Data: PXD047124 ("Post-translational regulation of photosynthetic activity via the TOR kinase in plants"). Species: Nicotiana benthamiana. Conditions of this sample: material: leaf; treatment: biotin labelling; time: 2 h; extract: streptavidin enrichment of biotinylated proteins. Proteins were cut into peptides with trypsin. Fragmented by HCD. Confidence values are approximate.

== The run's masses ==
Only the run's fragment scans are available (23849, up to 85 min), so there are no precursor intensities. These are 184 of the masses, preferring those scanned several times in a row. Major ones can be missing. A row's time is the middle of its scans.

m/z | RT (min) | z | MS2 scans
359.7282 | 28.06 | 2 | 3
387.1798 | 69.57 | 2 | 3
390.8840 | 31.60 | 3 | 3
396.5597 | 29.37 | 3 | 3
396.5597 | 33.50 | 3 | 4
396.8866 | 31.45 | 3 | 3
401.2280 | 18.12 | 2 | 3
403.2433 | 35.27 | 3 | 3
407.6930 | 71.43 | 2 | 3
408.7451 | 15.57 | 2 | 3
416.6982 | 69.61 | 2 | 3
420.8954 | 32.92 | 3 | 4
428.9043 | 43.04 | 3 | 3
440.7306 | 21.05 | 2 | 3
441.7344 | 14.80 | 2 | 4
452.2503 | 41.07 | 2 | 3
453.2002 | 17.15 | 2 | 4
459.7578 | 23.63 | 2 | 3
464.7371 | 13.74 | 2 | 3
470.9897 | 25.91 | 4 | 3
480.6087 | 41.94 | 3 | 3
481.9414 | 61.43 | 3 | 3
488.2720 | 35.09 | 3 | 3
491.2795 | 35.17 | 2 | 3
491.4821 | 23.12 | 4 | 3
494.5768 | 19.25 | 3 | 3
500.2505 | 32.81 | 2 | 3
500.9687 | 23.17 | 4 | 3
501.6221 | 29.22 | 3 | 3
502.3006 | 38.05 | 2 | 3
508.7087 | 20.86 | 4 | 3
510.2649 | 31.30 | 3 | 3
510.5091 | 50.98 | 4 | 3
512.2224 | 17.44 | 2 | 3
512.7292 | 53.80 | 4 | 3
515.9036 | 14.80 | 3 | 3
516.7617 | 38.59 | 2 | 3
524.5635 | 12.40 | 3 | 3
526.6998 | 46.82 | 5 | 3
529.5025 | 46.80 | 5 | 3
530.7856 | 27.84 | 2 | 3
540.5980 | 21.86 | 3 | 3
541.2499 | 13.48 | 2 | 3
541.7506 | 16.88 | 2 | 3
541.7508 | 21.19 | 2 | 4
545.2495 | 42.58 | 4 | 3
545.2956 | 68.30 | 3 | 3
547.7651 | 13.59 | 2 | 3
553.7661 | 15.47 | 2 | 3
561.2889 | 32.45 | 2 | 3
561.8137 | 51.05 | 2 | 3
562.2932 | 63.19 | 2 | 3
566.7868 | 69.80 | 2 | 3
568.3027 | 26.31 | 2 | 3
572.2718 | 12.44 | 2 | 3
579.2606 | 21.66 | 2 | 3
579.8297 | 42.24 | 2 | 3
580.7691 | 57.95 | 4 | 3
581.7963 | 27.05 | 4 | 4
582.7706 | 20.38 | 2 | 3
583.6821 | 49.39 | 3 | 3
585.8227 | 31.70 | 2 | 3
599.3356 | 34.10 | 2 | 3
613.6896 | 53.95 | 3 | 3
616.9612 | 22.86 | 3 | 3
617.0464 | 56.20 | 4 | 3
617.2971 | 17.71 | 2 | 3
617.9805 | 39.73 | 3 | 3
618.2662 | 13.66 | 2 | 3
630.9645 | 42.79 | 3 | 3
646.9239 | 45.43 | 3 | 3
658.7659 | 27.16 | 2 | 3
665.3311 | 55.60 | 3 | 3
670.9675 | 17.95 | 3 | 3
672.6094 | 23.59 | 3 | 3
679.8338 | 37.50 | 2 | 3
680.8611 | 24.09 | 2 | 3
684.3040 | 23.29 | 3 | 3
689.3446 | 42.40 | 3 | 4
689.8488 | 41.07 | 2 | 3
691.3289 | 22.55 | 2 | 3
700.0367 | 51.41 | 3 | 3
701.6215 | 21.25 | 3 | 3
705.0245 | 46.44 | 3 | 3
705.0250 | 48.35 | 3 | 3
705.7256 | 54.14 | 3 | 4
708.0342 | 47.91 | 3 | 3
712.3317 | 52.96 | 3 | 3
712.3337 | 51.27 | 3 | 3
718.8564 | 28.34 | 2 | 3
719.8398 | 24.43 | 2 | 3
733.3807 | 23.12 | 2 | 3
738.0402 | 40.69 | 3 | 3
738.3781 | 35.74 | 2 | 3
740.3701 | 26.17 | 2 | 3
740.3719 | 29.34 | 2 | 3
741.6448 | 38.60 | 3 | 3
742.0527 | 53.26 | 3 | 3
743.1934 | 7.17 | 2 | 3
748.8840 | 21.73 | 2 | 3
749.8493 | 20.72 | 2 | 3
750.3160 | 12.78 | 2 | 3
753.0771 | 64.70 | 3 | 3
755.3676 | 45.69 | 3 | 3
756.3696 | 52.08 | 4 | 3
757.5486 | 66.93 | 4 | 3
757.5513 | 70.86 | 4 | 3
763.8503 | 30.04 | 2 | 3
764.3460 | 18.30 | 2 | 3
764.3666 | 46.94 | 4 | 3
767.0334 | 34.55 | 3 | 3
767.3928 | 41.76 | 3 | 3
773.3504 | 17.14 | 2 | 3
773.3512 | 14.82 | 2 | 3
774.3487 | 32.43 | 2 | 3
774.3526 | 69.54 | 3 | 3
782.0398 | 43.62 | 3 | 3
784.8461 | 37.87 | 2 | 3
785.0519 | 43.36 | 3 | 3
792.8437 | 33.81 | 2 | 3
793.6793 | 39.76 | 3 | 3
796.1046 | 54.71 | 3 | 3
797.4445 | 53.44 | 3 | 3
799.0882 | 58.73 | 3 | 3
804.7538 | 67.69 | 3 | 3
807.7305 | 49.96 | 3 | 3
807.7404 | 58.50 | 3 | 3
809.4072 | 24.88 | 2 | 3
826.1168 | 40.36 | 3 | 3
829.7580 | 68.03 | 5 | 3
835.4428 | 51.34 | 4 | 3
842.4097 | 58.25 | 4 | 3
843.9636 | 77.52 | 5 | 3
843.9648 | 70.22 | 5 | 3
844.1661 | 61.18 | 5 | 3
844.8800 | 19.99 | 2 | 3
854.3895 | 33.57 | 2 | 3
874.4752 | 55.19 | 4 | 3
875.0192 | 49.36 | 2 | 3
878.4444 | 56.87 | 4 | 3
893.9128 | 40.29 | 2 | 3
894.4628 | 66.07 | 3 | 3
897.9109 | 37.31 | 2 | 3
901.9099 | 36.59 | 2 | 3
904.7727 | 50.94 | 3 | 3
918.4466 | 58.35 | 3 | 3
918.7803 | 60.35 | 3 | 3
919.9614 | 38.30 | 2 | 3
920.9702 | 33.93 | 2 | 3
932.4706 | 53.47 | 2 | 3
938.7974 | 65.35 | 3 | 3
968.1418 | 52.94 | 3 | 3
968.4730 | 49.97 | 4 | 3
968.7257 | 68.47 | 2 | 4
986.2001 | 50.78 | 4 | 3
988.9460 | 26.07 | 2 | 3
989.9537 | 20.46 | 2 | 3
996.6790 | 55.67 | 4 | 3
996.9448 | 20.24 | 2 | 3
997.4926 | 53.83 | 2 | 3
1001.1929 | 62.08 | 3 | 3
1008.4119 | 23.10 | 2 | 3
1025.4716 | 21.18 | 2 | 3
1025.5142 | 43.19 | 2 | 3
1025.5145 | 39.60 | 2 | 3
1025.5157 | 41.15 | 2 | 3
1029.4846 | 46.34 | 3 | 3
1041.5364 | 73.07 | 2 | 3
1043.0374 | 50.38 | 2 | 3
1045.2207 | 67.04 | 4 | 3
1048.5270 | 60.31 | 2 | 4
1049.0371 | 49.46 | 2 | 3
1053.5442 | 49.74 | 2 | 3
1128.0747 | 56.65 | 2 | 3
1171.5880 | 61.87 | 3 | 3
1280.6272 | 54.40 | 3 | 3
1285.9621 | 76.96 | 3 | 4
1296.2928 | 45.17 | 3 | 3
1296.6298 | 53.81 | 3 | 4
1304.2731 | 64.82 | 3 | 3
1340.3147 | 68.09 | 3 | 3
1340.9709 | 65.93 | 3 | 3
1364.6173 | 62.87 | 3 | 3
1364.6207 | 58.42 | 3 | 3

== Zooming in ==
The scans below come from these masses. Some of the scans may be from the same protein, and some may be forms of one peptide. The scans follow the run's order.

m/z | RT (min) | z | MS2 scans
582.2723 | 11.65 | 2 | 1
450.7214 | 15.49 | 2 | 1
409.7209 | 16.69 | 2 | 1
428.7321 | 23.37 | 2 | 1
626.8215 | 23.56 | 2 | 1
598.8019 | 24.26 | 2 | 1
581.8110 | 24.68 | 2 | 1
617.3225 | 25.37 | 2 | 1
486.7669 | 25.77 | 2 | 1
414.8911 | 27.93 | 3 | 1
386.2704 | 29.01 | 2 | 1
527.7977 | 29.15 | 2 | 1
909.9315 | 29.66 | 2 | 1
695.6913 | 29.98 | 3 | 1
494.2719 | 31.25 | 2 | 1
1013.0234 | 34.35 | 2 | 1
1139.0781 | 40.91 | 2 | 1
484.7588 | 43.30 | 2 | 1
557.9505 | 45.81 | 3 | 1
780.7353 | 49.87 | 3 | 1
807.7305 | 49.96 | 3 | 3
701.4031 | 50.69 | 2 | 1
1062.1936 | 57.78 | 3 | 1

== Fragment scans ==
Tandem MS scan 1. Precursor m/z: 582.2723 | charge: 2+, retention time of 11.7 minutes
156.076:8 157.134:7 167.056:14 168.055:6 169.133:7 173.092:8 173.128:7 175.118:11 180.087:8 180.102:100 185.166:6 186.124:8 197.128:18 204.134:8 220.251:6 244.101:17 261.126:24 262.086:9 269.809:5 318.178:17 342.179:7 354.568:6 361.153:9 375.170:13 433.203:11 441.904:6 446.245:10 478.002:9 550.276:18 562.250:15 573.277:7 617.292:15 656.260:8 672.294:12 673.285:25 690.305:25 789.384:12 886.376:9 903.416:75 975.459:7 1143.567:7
ID: LM(+15.99)NVQEDNGK
Estimated probability: 99%
Next best: -
Ion assignments:
y(2)-H2O	186.12
b(2)-CH4SO	197.13
y(2)	204.13
b(2)	261.13
int(M(+15.99)N)	262.09
y(3)	318.18
int(NVQ)	342.18
int(M(+15.99)NV)	361.15
b(3)	375.17
y(4)	433.20
prec-CH4SO^2	550.28
y(5)	562.25
y(6)-H2O	672.29
y(6)-NH3	673.29
y(6)	690.31
y(8)	903.42

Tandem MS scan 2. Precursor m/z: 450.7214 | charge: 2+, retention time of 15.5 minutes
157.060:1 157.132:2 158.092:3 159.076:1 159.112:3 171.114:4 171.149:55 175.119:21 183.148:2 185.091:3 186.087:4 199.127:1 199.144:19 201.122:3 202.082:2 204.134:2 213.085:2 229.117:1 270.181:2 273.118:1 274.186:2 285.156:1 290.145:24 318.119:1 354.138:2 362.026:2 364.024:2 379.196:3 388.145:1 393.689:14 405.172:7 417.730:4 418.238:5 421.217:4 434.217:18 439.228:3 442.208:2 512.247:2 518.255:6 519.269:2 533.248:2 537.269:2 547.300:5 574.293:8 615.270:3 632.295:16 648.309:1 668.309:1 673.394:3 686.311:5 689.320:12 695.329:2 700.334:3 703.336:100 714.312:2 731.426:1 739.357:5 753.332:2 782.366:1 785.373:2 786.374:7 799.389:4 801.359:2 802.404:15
ID: THDLC(+57.02)VR
Estimated probability: 90%
Next best: -
Ion assignments:
y(1)-NH3	158.09
y(1)	175.12
y(2)	274.19
b(3)	354.14
y(3)	434.22
prec-NH3^2	442.21
y(4)	547.30
y(6)-NH3	782.37
y(6)	799.39

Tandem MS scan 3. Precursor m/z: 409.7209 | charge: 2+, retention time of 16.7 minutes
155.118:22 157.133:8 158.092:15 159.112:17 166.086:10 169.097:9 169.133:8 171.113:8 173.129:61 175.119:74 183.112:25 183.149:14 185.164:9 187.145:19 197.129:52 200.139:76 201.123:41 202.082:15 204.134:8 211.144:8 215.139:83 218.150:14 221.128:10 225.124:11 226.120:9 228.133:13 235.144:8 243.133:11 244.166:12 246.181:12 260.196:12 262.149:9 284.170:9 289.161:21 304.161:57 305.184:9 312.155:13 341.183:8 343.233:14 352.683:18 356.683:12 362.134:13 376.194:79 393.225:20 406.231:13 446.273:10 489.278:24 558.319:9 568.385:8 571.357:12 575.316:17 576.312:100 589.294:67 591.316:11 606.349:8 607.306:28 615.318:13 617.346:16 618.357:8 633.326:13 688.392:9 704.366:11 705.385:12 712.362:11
ID: EISLSGGR
Estimated probability: 80%
Next best: another sequence or form (confidence 20%)
Ion assignments:
y(1)-NH3	158.09
y(1)	175.12
int(SGG)	202.08
a(2)	215.14
b(2)-H2O	225.12
b(2)	243.13
y(3)	289.16
b(3)-H2O	312.16
y(4)	376.19
y(5)	489.28
y(6)	576.31

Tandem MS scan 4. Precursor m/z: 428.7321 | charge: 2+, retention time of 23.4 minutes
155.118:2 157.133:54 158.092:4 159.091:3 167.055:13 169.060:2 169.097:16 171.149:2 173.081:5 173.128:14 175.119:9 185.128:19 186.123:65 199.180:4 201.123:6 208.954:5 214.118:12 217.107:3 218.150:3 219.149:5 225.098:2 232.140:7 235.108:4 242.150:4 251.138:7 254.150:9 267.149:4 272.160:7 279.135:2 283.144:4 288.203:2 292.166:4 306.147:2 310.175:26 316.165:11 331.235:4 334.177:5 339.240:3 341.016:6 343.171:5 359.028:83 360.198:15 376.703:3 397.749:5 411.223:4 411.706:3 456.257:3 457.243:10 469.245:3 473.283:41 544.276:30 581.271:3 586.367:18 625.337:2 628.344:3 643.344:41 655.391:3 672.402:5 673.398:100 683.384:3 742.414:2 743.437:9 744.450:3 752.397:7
ID: NVVSFYK
Estimated probability: 98%
Next best: -
Ion assignments:
a(2)	186.12
b(2)	214.12
y(2)-H2O	292.17
y(2)	310.18
int(VSF-H2O)	316.17
int(VSF)	334.18
y(3)	457.24
y(4)	544.28
y(5)-H2O	625.34
y(5)	643.34
y(6)	742.41

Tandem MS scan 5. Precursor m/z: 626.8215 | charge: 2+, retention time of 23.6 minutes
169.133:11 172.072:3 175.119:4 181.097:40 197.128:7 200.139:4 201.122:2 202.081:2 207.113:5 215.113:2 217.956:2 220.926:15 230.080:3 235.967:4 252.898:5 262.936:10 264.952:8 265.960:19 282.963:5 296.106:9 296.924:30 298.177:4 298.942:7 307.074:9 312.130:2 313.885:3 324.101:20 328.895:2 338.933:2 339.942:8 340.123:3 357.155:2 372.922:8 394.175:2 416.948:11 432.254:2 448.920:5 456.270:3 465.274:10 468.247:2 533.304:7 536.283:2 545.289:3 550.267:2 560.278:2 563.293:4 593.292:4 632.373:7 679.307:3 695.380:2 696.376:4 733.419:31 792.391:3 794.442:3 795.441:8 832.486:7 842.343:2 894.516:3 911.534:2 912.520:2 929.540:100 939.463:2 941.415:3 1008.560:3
ID: YC(+57.02)PVTVTSAVR
Estimated probability: 99%
Next best: -
Ion assignments:
int(PV-CO)	169.13
y(1)	175.12
int(PV)	197.13
int(VT)	201.12
a(2)	296.11
int(PVT)	298.18
b(2)	324.10
y(4)	432.25
y(9)-H2O^2	456.27
y(9)^2	465.27
y(5)	533.30
y(10)-H2O^2	536.28
y(10)^2	545.29
y(6)	632.37
y(7)	733.42
y(8)	832.49
y(9)-H2O	911.53
y(9)-NH3	912.52
y(9)	929.54

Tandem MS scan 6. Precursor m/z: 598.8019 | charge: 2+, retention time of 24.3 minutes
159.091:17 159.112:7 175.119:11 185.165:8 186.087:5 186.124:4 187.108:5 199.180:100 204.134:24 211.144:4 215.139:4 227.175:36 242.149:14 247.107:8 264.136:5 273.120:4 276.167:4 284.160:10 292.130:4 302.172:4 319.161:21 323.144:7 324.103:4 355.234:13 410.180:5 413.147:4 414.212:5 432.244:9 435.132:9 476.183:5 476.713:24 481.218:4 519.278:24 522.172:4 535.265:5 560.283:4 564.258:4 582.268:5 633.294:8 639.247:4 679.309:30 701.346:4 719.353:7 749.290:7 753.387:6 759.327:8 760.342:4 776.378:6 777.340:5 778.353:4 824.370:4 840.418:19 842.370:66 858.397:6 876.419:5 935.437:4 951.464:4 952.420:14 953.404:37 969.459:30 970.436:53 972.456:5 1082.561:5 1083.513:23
ID: ILQYC(+57.02)SIDGK
Estimated probability: 99%
Next best: -
Ion assignments:
y(2)-H2O	186.12
y(2)-NH3	187.11
a(2)	199.18
y(2)	204.13
b(2)	227.18
int(LQ)	242.15
int(QY-CO)	264.14
int(QY)	292.13
y(3)	319.16
int(YC(+57.02))	324.10
b(3)	355.23
y(4)	432.24
int(C(+57.02)SID)	476.18
y(8)-H2O^2	476.71
y(5)	519.28
y(6)	679.31
y(7)	842.37
y(8)-H2O	952.42
y(8)-NH3	953.40
y(8)	970.44
y(9)	1083.51

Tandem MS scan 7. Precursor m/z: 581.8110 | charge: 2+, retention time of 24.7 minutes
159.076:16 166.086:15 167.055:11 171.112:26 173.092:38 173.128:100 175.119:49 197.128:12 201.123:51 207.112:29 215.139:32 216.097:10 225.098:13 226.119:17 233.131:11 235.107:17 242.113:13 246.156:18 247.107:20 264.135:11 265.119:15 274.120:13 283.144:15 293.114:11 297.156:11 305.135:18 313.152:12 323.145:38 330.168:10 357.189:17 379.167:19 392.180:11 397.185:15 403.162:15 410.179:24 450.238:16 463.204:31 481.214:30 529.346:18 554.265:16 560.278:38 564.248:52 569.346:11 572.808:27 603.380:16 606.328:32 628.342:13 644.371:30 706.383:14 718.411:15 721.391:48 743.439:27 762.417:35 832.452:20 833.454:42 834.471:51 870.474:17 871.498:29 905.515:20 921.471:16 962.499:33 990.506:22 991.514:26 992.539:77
ID: SLEAGVGVMATK
Estimated probability: 80%
Next best: another sequence or form (confidence 20%)
Ion assignments:
a(2)	173.13
b(2)	201.12
b(3)	330.17
y(4)	450.24
prec-H2O^2	572.81
y(6)	606.33
y(8)	762.42
y(9)	833.45
y(10)	962.50

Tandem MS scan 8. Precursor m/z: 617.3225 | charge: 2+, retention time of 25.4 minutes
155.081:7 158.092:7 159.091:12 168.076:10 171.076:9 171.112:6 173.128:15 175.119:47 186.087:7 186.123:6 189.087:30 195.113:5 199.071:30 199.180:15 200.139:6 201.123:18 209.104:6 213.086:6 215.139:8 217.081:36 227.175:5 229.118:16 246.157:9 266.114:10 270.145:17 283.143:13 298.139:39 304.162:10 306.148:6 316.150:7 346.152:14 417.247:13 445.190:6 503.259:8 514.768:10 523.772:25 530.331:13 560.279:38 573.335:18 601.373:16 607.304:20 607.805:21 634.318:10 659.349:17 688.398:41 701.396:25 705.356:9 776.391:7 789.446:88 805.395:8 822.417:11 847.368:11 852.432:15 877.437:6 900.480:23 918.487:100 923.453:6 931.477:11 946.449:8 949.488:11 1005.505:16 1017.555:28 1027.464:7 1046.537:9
ID: DTVETSALIER
Estimated probability: 99%
Next best: -
Ion assignments:
y(1)-NH3	158.09
int(TV-CO)	173.13
y(1)	175.12
a(2)	189.09
b(2)-H2O	199.07
int(LI-CO)	199.18
int(TV)	201.12
b(2)	217.08
int(LI)	227.18
int(VE)	229.12
b(3)-H2O	298.14
y(2)	304.16
b(3)	316.15
y(3)	417.25
b(4)	445.19
y(4)	530.33
y(5)	601.37
y(6)	688.40
y(7)	789.45
y(8)-H2O	900.48
y(8)	918.49
y(9)	1017.56

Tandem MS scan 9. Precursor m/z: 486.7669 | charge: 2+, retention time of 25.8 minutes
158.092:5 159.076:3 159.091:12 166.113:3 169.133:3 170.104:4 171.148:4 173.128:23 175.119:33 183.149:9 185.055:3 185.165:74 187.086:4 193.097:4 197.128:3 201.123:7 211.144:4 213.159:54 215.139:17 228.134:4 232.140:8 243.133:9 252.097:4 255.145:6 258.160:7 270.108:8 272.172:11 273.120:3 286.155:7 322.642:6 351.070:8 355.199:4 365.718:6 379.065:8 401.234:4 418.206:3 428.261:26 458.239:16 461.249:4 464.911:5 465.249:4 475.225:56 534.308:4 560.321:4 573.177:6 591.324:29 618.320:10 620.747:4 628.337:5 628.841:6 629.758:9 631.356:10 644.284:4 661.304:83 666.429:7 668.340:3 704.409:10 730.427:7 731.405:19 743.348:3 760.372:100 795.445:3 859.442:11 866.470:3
ID: LVVWGQDR
Estimated probability: 99%
Next best: -
Ion assignments:
y(1)-NH3	158.09
imm(W)	159.09
y(1)	175.12
a(2)	185.17
b(2)	213.16
int(VW-CO)	258.16
y(2)-NH3	273.12
int(VW)	286.16
y(5)-NH3^2	322.64
y(3)	418.21
y(4)	475.23
y(5)-NH3	644.28
y(5)	661.30
y(6)-NH3	743.35
y(6)	760.37
y(7)	859.44

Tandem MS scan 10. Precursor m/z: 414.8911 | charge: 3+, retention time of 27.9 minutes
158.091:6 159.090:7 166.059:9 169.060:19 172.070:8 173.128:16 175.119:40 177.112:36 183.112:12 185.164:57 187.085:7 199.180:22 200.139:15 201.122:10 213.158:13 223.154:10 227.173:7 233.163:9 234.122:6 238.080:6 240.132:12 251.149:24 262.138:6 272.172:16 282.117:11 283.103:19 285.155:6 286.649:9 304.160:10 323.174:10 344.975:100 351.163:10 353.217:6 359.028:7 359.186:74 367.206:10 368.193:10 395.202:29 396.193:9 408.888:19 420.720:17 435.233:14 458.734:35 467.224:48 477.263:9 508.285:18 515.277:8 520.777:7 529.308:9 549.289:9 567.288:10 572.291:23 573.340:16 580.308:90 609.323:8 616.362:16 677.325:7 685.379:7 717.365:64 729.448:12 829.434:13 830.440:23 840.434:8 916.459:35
ID: QGNIIHLYER
Estimated probability: 99%
Next best: -
Ion assignments:
a(2)	158.09
b(2)-NH3	169.06
int(GN)	172.07
y(1)	175.12
int(II-CO)	199.18
int(IH-CO)	223.15
int(II)	227.17
int(IH)	251.15
b(3)-H2O	282.12
b(3)-NH3	283.10
int(GNI)	285.16
y(2)	304.16
b(6)-H2O^2	323.17
y(5)^2	359.19
b(4)-H2O	395.20
prec-H2O^3	408.89
y(3)	467.22
b(5)-H2O	508.29
y(8)-NH3^2	520.78
y(9)-NH3^2	549.29
y(4)	580.31
y(5)	717.37
y(6)	830.44

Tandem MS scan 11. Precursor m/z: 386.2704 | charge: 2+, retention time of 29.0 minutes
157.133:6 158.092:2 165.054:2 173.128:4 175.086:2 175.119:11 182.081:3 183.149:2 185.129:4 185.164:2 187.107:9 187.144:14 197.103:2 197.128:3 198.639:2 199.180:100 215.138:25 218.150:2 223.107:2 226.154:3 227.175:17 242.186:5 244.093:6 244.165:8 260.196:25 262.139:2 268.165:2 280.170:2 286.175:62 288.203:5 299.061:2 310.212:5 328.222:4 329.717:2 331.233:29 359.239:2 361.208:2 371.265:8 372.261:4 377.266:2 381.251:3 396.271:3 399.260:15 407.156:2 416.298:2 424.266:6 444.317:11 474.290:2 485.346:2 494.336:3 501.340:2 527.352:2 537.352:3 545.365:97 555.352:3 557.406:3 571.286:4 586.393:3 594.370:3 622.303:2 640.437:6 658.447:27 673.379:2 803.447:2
ID: LITLAIK
Estimated probability: 95%
Next best: -
Ion assignments:
int(LA-CO)	157.13
int(LA)	185.13
int(IT-CO)	187.14
int(IT-H2O)	197.13
a(2)	199.18
int(IT)	215.14
b(2)	227.18
y(2)-H2O	242.19
y(2)	260.20
int(TLA-H2O)	268.17
int(TLA)	286.18
b(3)-H2O	310.21
b(3)	328.22
y(3)	331.23
prec-H2O^2	377.27
int(ITLA)	399.26
y(4)	444.32
b(5)-H2O	494.34
y(5)-H2O	527.35
y(5)	545.37
y(6)-H2O	640.44
y(6)	658.45

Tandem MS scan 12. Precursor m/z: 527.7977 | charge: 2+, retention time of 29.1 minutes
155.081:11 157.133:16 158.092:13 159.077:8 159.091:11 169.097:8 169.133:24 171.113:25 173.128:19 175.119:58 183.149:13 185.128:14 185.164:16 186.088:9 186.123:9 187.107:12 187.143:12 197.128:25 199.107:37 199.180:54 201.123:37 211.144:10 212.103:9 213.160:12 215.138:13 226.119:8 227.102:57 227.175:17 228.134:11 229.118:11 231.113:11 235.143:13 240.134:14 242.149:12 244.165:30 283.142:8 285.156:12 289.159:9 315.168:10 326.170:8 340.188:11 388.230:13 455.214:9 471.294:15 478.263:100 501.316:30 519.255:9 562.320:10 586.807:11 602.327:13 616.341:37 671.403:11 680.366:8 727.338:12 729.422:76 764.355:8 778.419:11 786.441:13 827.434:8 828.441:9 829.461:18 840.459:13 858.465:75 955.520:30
ID: VPELDLVNR
Estimated probability: 99%
Next best: -
Ion assignments:
y(1)-NH3	158.09
a(2)	169.13
y(1)	175.12
int(LV-CO)	185.16
b(2)	197.13
int(PE-CO)	199.11
int(LD-CO)	201.12
int(LV)	213.16
int(PE)	227.10
int(LD)	229.12
y(2)	289.16
b(3)	326.17
int(PEL)	340.19
y(3)	388.23
int(PELD)	455.21
y(8)^2	478.26
y(4)	501.32
y(5)	616.34
y(6)	729.42
y(7)-H2O	840.46
y(7)	858.47
y(8)	955.52

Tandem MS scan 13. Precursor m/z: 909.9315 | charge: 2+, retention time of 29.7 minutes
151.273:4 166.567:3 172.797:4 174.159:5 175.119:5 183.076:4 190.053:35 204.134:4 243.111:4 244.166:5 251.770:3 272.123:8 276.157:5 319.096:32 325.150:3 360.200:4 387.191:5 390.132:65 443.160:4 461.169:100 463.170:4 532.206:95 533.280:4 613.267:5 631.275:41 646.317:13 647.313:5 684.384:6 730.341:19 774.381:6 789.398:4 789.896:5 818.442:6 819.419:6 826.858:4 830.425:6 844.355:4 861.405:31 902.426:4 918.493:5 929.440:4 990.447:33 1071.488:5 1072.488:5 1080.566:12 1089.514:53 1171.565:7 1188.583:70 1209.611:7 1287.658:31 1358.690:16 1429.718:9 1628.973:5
ID: (+42.01)-M(+15.99)EAAAVVVESQNQQEK
Estimated probability: 99%
Next best: -
Ion assignments:
b(1)	190.05
int(EAA)	272.12
y(2)	276.16
b(2)	319.10
y(3)-NH3	387.19
b(3)	390.13
b(4)-H2O	443.16
b(4)	461.17
b(5)	532.21
b(6)-H2O	613.27
b(6)	631.28
y(5)	646.32
b(7)	730.34
y(7)	861.41
y(8)	990.45
y(9)-NH3	1072.49
y(9)	1089.51
y(10)-NH3	1171.57
y(10)	1188.58
y(11)	1287.66
y(12)	1358.69
y(13)	1429.72

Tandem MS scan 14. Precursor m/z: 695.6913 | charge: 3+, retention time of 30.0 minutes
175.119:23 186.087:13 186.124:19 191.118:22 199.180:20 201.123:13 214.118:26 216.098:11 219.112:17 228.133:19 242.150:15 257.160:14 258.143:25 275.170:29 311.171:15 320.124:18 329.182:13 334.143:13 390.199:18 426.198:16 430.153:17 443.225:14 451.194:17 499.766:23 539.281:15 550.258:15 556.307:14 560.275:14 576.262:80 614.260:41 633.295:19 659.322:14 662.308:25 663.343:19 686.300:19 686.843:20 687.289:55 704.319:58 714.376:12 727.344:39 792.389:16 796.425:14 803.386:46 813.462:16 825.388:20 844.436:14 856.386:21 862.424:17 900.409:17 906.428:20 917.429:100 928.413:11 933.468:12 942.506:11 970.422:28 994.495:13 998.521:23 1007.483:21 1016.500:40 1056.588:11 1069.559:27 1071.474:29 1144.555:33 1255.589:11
ID: AGISNLTGVQGAVNVQGEDQK
Estimated probability: 75%
Next best: another sequence or form (confidence 25%)
Ion assignments:
int(QG)	186.09
int(VN-CO)	186.12
int(IS)	201.12
int(VN)	214.12
int(NL)	228.13
b(3)	242.15
y(2)-H2O	257.16
y(2)-NH3	258.14
y(2)	275.17
b(4)-H2O	311.17
b(4)	329.18
y(3)	390.20
b(5)-NH3	426.20
int(QGED)	430.15
b(5)	443.23
b(6)-NH3	539.28
b(6)	556.31
y(5)	576.26
y(6)-H2O	686.30
y(6)-NH3	687.29
y(6)	704.32
b(8)	714.38
b(9)-NH3	796.43
y(7)	803.39
y(8)-NH3	900.41
y(8)	917.43
b(11)	998.52
y(9)	1016.50
b(12)	1069.56
y(11)	1144.56
y(12)-NH3	1255.59

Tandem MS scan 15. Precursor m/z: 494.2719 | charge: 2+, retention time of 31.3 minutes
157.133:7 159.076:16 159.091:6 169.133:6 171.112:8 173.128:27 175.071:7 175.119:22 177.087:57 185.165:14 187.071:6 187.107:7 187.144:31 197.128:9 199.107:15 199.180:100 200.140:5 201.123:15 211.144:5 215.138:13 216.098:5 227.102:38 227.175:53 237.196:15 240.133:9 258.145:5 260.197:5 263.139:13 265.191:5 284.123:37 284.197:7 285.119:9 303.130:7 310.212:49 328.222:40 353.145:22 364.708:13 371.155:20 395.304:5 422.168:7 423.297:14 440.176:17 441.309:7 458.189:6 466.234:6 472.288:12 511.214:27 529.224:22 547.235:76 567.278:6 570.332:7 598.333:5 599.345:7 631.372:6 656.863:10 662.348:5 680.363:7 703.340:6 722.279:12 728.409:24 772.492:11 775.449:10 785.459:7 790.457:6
ID: LITLPEGSSA
Estimated probability: 90%
Next best: -
Ion assignments:
y(2)-H2O	159.08
int(SS)	175.07
y(2)	177.09
int(EG)	187.07
int(IT-CO)	187.14
int(IT-H2O)	197.13
int(PE-CO)	199.11
a(2)	199.18
int(LP)	211.14
int(IT)	215.14
int(PE)	227.10
b(2)	227.18
int(PEG)	284.12
y(4)-H2O	303.13
b(3)-H2O	310.21
b(3)	328.22
int(PEGS)	371.16
b(4)-H2O	423.30
b(4)	441.31
int(PEGSS)	458.19
y(6)-H2O	529.22
y(6)	547.24

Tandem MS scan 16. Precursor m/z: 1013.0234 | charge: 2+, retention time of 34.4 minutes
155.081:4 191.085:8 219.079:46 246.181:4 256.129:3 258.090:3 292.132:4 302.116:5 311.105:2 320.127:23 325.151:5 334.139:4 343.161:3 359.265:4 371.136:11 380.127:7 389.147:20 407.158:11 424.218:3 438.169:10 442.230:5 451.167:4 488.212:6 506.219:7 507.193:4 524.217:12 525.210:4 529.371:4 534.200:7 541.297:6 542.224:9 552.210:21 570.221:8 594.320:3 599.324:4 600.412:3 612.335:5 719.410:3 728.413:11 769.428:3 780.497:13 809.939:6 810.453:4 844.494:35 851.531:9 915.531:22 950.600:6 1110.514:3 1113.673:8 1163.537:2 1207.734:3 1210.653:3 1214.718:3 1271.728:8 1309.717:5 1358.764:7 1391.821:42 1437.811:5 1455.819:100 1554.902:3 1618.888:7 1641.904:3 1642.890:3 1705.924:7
ID: M(+15.99)ATSYPSGTVVAPM(+15.99)AGLLVK
Estimated probability: 99%
Next best: -
Ion assignments:
b(2)-CH4SO	155.08
a(2)	191.09
b(2)	219.08
y(2)	246.18
b(3)-CH4SO	256.13
a(3)	292.13
b(3)-H2O	302.12
b(3)	320.13
b(4)-CH4SO	343.16
y(3)	359.27
b(4)-H2O	389.15
b(4)	407.16
int(PSGTV)	442.23
y(5)	529.37
int(PSGTVV)	541.30
a(5)	542.22
b(5)-H2O	552.21
b(5)	570.22
int(PM(+15.99)AGLL)	599.32
y(6)	600.41
y(15)-H2O^2	719.41
y(15)^2	728.41
y(8)-CH4SO	780.50
y(16)^2	809.94
y(8)	844.49
y(9)-CH4SO	851.53
y(9)	915.53
y(10)-CH4SO	950.60
b(11)	1110.51
y(11)	1113.67
b(12)-H2O	1163.54
y(13)-CH4SO	1207.73
y(12)	1214.72
y(13)	1271.73
y(14)	1358.76
y(15)-CH4SO	1391.82
y(15)-H2O	1437.81
y(15)	1455.82
y(16)	1618.89
y(17)	1705.92

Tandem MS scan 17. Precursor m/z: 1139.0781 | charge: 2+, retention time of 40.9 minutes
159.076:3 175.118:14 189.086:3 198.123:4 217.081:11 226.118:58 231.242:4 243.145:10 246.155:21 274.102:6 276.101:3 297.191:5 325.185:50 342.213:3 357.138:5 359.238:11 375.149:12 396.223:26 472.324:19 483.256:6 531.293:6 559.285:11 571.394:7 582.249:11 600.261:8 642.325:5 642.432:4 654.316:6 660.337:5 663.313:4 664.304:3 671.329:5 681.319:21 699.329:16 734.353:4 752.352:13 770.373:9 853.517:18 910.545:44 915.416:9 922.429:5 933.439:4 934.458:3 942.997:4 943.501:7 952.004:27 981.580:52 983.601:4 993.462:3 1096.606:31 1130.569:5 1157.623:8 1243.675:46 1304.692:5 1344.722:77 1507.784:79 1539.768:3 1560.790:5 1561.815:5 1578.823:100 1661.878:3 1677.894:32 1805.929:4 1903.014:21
ID: SEGTPQVAYTFDAGPNAVLIAR
Estimated probability: 99%
Next best: -
Ion assignments:
int(GT)	159.08
y(1)	175.12
a(2)	189.09
int(PQ-CO)	198.12
b(2)	217.08
int(PQ)	226.12
y(2)	246.16
b(3)	274.10
int(PQV)	325.19
y(3)-NH3	342.21
b(4)-H2O	357.14
y(3)	359.24
b(4)	375.15
int(PQVA)	396.22
y(4)	472.32
int(PQVAY)	559.29
y(5)	571.39
b(6)-H2O	582.25
b(6)	600.26
y(6)	642.43
int(PQVAYT)	660.34
a(7)	671.33
b(7)-H2O	681.32
b(7)	699.33
b(8)-H2O	752.35
y(8)	853.52
y(9)	910.55
b(9)-H2O	915.42
y(18)-H2O^2	943.00
y(18)-H2O^2 iso1	943.50
y(18)^2	952.00
y(10)	981.58
y(11)	1096.61
prec-NH3^2	1130.57
y(12)	1243.68
y(13)	1344.72
y(14)	1507.78
y(15)	1578.82
y(16)	1677.89
y(18)	1903.01

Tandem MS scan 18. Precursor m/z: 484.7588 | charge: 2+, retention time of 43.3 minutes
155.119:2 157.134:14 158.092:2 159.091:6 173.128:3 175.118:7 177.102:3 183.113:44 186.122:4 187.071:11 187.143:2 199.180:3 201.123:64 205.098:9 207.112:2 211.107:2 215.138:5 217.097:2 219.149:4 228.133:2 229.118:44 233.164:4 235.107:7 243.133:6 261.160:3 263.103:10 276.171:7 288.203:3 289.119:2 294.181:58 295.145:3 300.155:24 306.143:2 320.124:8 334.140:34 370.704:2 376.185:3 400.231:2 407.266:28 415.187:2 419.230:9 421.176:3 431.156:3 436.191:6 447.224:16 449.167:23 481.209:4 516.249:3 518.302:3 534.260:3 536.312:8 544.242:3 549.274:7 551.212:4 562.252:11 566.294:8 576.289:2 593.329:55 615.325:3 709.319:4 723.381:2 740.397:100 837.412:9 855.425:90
ID: LDFGELFK
Estimated probability: 99%
Next best: -
Ion assignments:
int(FG-CO)	177.10
int(GE)	187.07
a(2)	201.12
int(FG)	205.10
b(2)-H2O	211.11
int(EL-CO)	215.14
b(2)	229.12
int(LF-CO)	233.16
int(DF-CO)	235.11
int(EL)	243.13
int(LF)	261.16
int(DF)	263.10
y(2)-H2O	276.17
y(2)	294.18
int(GEL)	300.16
int(DFG)	320.12
int(FGE)	334.14
y(6)^2	370.70
b(3)	376.19
y(3)	407.27
int(FGEL)	447.22
int(DFGE)	449.17
y(4)-H2O	518.30
a(5)	534.26
y(4)	536.31
b(5)-H2O	544.24
b(5)	562.25
y(5)	593.33
y(6)	740.40
y(7)-H2O	837.41
y(7)	855.43

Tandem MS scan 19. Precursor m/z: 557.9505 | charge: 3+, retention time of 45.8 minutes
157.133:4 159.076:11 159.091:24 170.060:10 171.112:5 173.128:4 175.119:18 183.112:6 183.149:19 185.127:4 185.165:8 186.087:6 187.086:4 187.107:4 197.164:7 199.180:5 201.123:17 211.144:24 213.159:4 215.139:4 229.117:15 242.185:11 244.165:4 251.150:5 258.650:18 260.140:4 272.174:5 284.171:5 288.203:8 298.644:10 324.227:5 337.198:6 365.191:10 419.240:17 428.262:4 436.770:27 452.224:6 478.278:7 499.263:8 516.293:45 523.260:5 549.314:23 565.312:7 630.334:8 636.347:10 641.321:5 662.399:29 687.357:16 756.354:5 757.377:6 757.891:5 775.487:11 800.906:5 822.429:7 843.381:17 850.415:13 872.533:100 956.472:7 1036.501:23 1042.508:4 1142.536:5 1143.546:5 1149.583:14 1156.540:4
ID: ASGGLHLWYGNPPFR
Estimated probability: 99%
Next best: -
Ion assignments:
b(2)	159.08
imm(W)	159.09
y(1)	175.12
y(4)^2	258.65
int(GGLH)	365.19
y(3)	419.24
y(4)-NH3	499.26
y(4)	516.29
b(6)	523.26
y(5)	630.33
b(7)	636.35
y(6)	687.36
y(14)^2	800.91
b(8)	822.43
y(7)	850.42
y(8)	1036.50
b(10)	1042.51
y(9)	1149.58
b(11)	1156.54

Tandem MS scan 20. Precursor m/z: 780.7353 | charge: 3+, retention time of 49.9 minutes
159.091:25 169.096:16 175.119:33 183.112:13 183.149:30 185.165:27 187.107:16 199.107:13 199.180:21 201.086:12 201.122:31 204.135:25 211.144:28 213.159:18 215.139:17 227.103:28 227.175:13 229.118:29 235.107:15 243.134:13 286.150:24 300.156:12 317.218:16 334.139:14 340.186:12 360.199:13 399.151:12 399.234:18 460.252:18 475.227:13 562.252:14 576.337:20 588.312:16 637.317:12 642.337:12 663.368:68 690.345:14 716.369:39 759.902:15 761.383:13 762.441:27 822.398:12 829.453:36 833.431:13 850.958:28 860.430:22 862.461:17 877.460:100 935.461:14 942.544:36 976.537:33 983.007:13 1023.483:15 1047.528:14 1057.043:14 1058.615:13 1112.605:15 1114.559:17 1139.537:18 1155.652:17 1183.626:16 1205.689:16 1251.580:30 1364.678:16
ID: LDFGELFKEGDLVDVSGTTIGK
Estimated probability: 99%
Next best: -
Ion assignments:
y(2)-NH3	187.11
a(2)	201.12
y(2)	204.14
b(2)	229.12
int(GEL)	300.16
y(3)	317.22
int(FGE)	334.14
b(5)	562.25
y(6)	576.34
y(7)	663.37
y(15)^2	759.90
y(8)	762.44
b(7)	822.40
y(16)^2	833.43
y(9)-NH3	860.43
y(9)	877.46
y(10)	976.54
y(19)^2	983.01
y(20)-H2O^2	1047.53
b(11)	1251.58
b(12)	1364.68

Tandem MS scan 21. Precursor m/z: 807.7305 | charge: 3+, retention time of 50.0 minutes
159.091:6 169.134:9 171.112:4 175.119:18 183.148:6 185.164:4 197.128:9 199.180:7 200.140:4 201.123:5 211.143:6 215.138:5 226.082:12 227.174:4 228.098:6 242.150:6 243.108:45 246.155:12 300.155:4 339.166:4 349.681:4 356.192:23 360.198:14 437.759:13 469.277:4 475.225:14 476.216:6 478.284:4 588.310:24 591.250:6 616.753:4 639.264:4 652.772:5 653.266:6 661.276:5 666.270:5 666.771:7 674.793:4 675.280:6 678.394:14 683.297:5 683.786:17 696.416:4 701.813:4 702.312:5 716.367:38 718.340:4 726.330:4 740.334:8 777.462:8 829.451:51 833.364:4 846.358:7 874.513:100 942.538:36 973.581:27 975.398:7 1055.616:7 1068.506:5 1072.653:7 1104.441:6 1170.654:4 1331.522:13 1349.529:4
ID: LGM(+15.99)M(+15.99)SFFEESGTVVPVTVVGFR
Estimated probability: 99%
Next best: -
Ion assignments:
b(2)	171.11
y(1)	175.12
y(8)^2	437.76
y(4)	478.28
y(6)	678.39
y(7)	777.46
b(7)	846.36
y(8)	874.51
y(9)	973.58
b(8)	975.40
y(10)-NH3	1055.62
y(10)	1072.65
b(9)	1104.44
b(12)-H2O	1331.52
b(12)	1349.53

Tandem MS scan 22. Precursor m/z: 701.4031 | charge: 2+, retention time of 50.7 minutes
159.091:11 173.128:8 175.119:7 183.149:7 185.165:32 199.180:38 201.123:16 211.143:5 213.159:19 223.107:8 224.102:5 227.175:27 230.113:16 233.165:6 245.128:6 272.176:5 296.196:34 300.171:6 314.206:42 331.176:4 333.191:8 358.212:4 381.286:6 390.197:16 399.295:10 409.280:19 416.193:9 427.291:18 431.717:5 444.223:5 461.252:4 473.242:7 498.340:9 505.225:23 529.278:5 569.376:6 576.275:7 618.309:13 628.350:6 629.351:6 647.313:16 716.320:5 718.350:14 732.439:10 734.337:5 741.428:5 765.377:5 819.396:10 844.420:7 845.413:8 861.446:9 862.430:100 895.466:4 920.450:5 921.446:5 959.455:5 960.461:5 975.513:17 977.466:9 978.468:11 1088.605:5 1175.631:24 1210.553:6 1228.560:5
ID: ILSLLPFLN(+0.98)NEK
Estimated probability: 98%
Next best: -
Ion assignments:
int(LS-CO)	173.13
int(LP-CO)	183.15
a(2)	199.18
int(LS)	201.12
int(LP)	211.14
b(2)	227.18
int(PF)	245.13
b(3)-H2O	296.20
b(3)	314.21
int(LPF)	358.21
y(3)	390.20
a(4)	399.30
b(4)-H2O	409.28
b(4)	427.29
y(7)^2	431.72
int(PFLN(+0.98))	473.24
y(4)	505.23
y(5)	618.31
int(PFLN(+0.98)NE)	716.32
y(6)	765.38
y(7)-H2O	844.42
y(7)	862.43
y(8)	975.51
y(9)	1088.61
y(10)	1175.63

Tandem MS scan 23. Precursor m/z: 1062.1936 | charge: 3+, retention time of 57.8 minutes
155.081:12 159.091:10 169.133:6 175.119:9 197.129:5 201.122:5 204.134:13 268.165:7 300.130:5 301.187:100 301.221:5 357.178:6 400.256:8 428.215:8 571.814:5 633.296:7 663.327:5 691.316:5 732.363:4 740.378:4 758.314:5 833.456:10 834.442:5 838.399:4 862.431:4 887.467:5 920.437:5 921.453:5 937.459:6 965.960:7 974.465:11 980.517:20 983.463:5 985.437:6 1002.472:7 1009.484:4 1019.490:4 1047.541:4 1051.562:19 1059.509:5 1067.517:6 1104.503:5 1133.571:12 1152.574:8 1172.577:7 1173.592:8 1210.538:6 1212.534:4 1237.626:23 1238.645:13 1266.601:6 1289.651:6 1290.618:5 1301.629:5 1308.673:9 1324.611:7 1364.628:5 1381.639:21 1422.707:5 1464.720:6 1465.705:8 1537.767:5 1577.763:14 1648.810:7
ID: GPIENLYDHINDPVANNAWAFATNFVPGK
Estimated probability: 90%
Next best: -
Ion assignments:
b(2)	155.08
imm(W)	159.09
int(PV-CO)	169.13
int(PV)	197.13
y(2)	204.13
b(3)	268.17
int(ANN)	300.13
y(3)	301.19
int(IEN)	357.18
y(4)	400.26
b(12)^2	691.32
y(8)	833.46
b(18)-NH3^2	965.96
b(18)^2	974.47
y(9)	980.52
y(10)	1051.56
b(19)^2	1067.52
y(21)-NH3^2	1133.57
b(10)	1152.57
y(11)	1237.63
b(11)	1266.60
y(12)	1308.67
b(12)-NH3	1364.63
b(12)	1381.64
y(13)	1422.71
b(14)	1577.76
b(15)	1648.81

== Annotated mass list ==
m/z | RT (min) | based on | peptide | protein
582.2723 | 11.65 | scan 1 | LM(+15.99)NVQEDNGK | NbMVD1a
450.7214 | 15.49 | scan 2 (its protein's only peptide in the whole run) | THDLC(+57.02)VR | PH, RCC1 and FYVE domains-containing protein 1-like isoform X1 (A0A1S4CVB0) (rests on one peptide)
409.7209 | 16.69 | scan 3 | EISLSGGR (uncertain) | NbMVD1a, if the peptide is right
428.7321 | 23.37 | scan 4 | NVVSFYK | LL-diaminopimelate aminotransferase, chloroplastic (A0A1U7YA11)
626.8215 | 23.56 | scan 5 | YC(+57.02)PVTVTSAVR | Methylcrotonoyl-CoA carboxylase subunit alpha, mitochondrial (A0A1U7VDQ2)
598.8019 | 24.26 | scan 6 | ILQYC(+57.02)SIDGK | PGR5-like protein 1A, chloroplastic (A0A1U7WFU0)
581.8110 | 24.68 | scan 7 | SLEAGVGVMATK (uncertain) | RPL3, if the peptide is right
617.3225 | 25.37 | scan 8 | DTVETSALIER | NbMVD1a
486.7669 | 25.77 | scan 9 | LVVWGQDR | Methylcrotonoyl-CoA carboxylase subunit alpha, mitochondrial (A0A1U7VDQ2)
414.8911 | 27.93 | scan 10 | QGNIIHLYER | Methylcrotonoyl-CoA carboxylase subunit alpha, mitochondrial (A0A1U7VDQ2)
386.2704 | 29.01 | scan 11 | LITLAIK | rps18
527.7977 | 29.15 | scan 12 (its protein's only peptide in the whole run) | VPELDLVNR | Ferredoxin-thioredoxin reductase, variable chain (A0A1S4D4V1) (rests on one peptide)
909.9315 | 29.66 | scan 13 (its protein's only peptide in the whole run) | (+42.01)-M(+15.99)EAAAVVVESQNQQEK | 40S ribosomal protein S5 (A0A1U7WZ44) (rests on one peptide)
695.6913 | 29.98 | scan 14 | AGISNLTGVQGAVNVQGEDQK (uncertain) | -
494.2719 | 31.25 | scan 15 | LITLPEGSSA | PGR5-like protein 1A, chloroplastic (A0A1U7WFU0)
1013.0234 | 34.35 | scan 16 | M(+15.99)ATSYPSGTVVAPM(+15.99)AGLLVK | Methylcrotonoyl-CoA carboxylase subunit alpha, mitochondrial (A0A1U7VDQ2)
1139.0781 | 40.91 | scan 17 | SEGTPQVAYTFDAGPNAVLIAR | NbMVD1a
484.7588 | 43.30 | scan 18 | LDFGELFK | RPL3
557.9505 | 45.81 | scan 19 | ASGGLHLWYGNPPFR | a variant or close relative of Methylcrotonoyl-CoA carboxylase subunit alpha, mitochondrial (A0A1U7VDQ2)
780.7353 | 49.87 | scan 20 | LDFGELFKEGDLVDVSGTTIGK | RPL3
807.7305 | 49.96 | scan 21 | LGM(+15.99)M(+15.99)SFFEESGTVVPVTVVGFR | RPL3
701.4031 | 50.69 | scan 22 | ILSLLPFLN(+0.98)NEK | rps18
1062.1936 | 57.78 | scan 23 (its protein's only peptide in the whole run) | GPIENLYDHINDPVANNAWAFATNFVPGK | Chlorophyll a-b binding protein, chloroplastic (A0A1U7Y0W8) (rests on one peptide)

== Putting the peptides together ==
- Scans 1, 8 and 17: 3 peptides of Diphosphomevalonate decarboxylase (NbMVD1a, A0A0H5AWE2, Nicotiana benthamiana). These scans cover residues 146-155, 225-235 and 302-323 of its 422 residues. Scan 3 may belong here too.
- Scans 5, 9, 10, 16 and 19: 5 peptides of Methylcrotonoyl-CoA carboxylase subunit alpha, mitochondrial (LOC104216169, A0A1U7VDQ2, Nicotiana sylvestris) or of its close relatives.
- Scans 6 and 15: 2 peptides of PGR5-like protein 1A, chloroplastic (LOC104225944, A0A1U7WFU0, Nicotiana sylvestris). These scans cover residues 82-91 and 319-328 of its 328 residues.
- Scans 11 and 22: 2 peptides of Small ribosomal subunit protein bS18c (rps18, Q3C1K7, Nicotiana sylvestris). These scans cover residues 61-67 and 71-82 of its 101 residues.
- Scans 18, 20 and 21: 3 peptides of Large ribosomal subunit protein uL3c (RPL3, O80360, Nicotiana tabacum). These scans cover residues 51-72 and 139-160 of its 259 residues. Scan 7 may belong here too.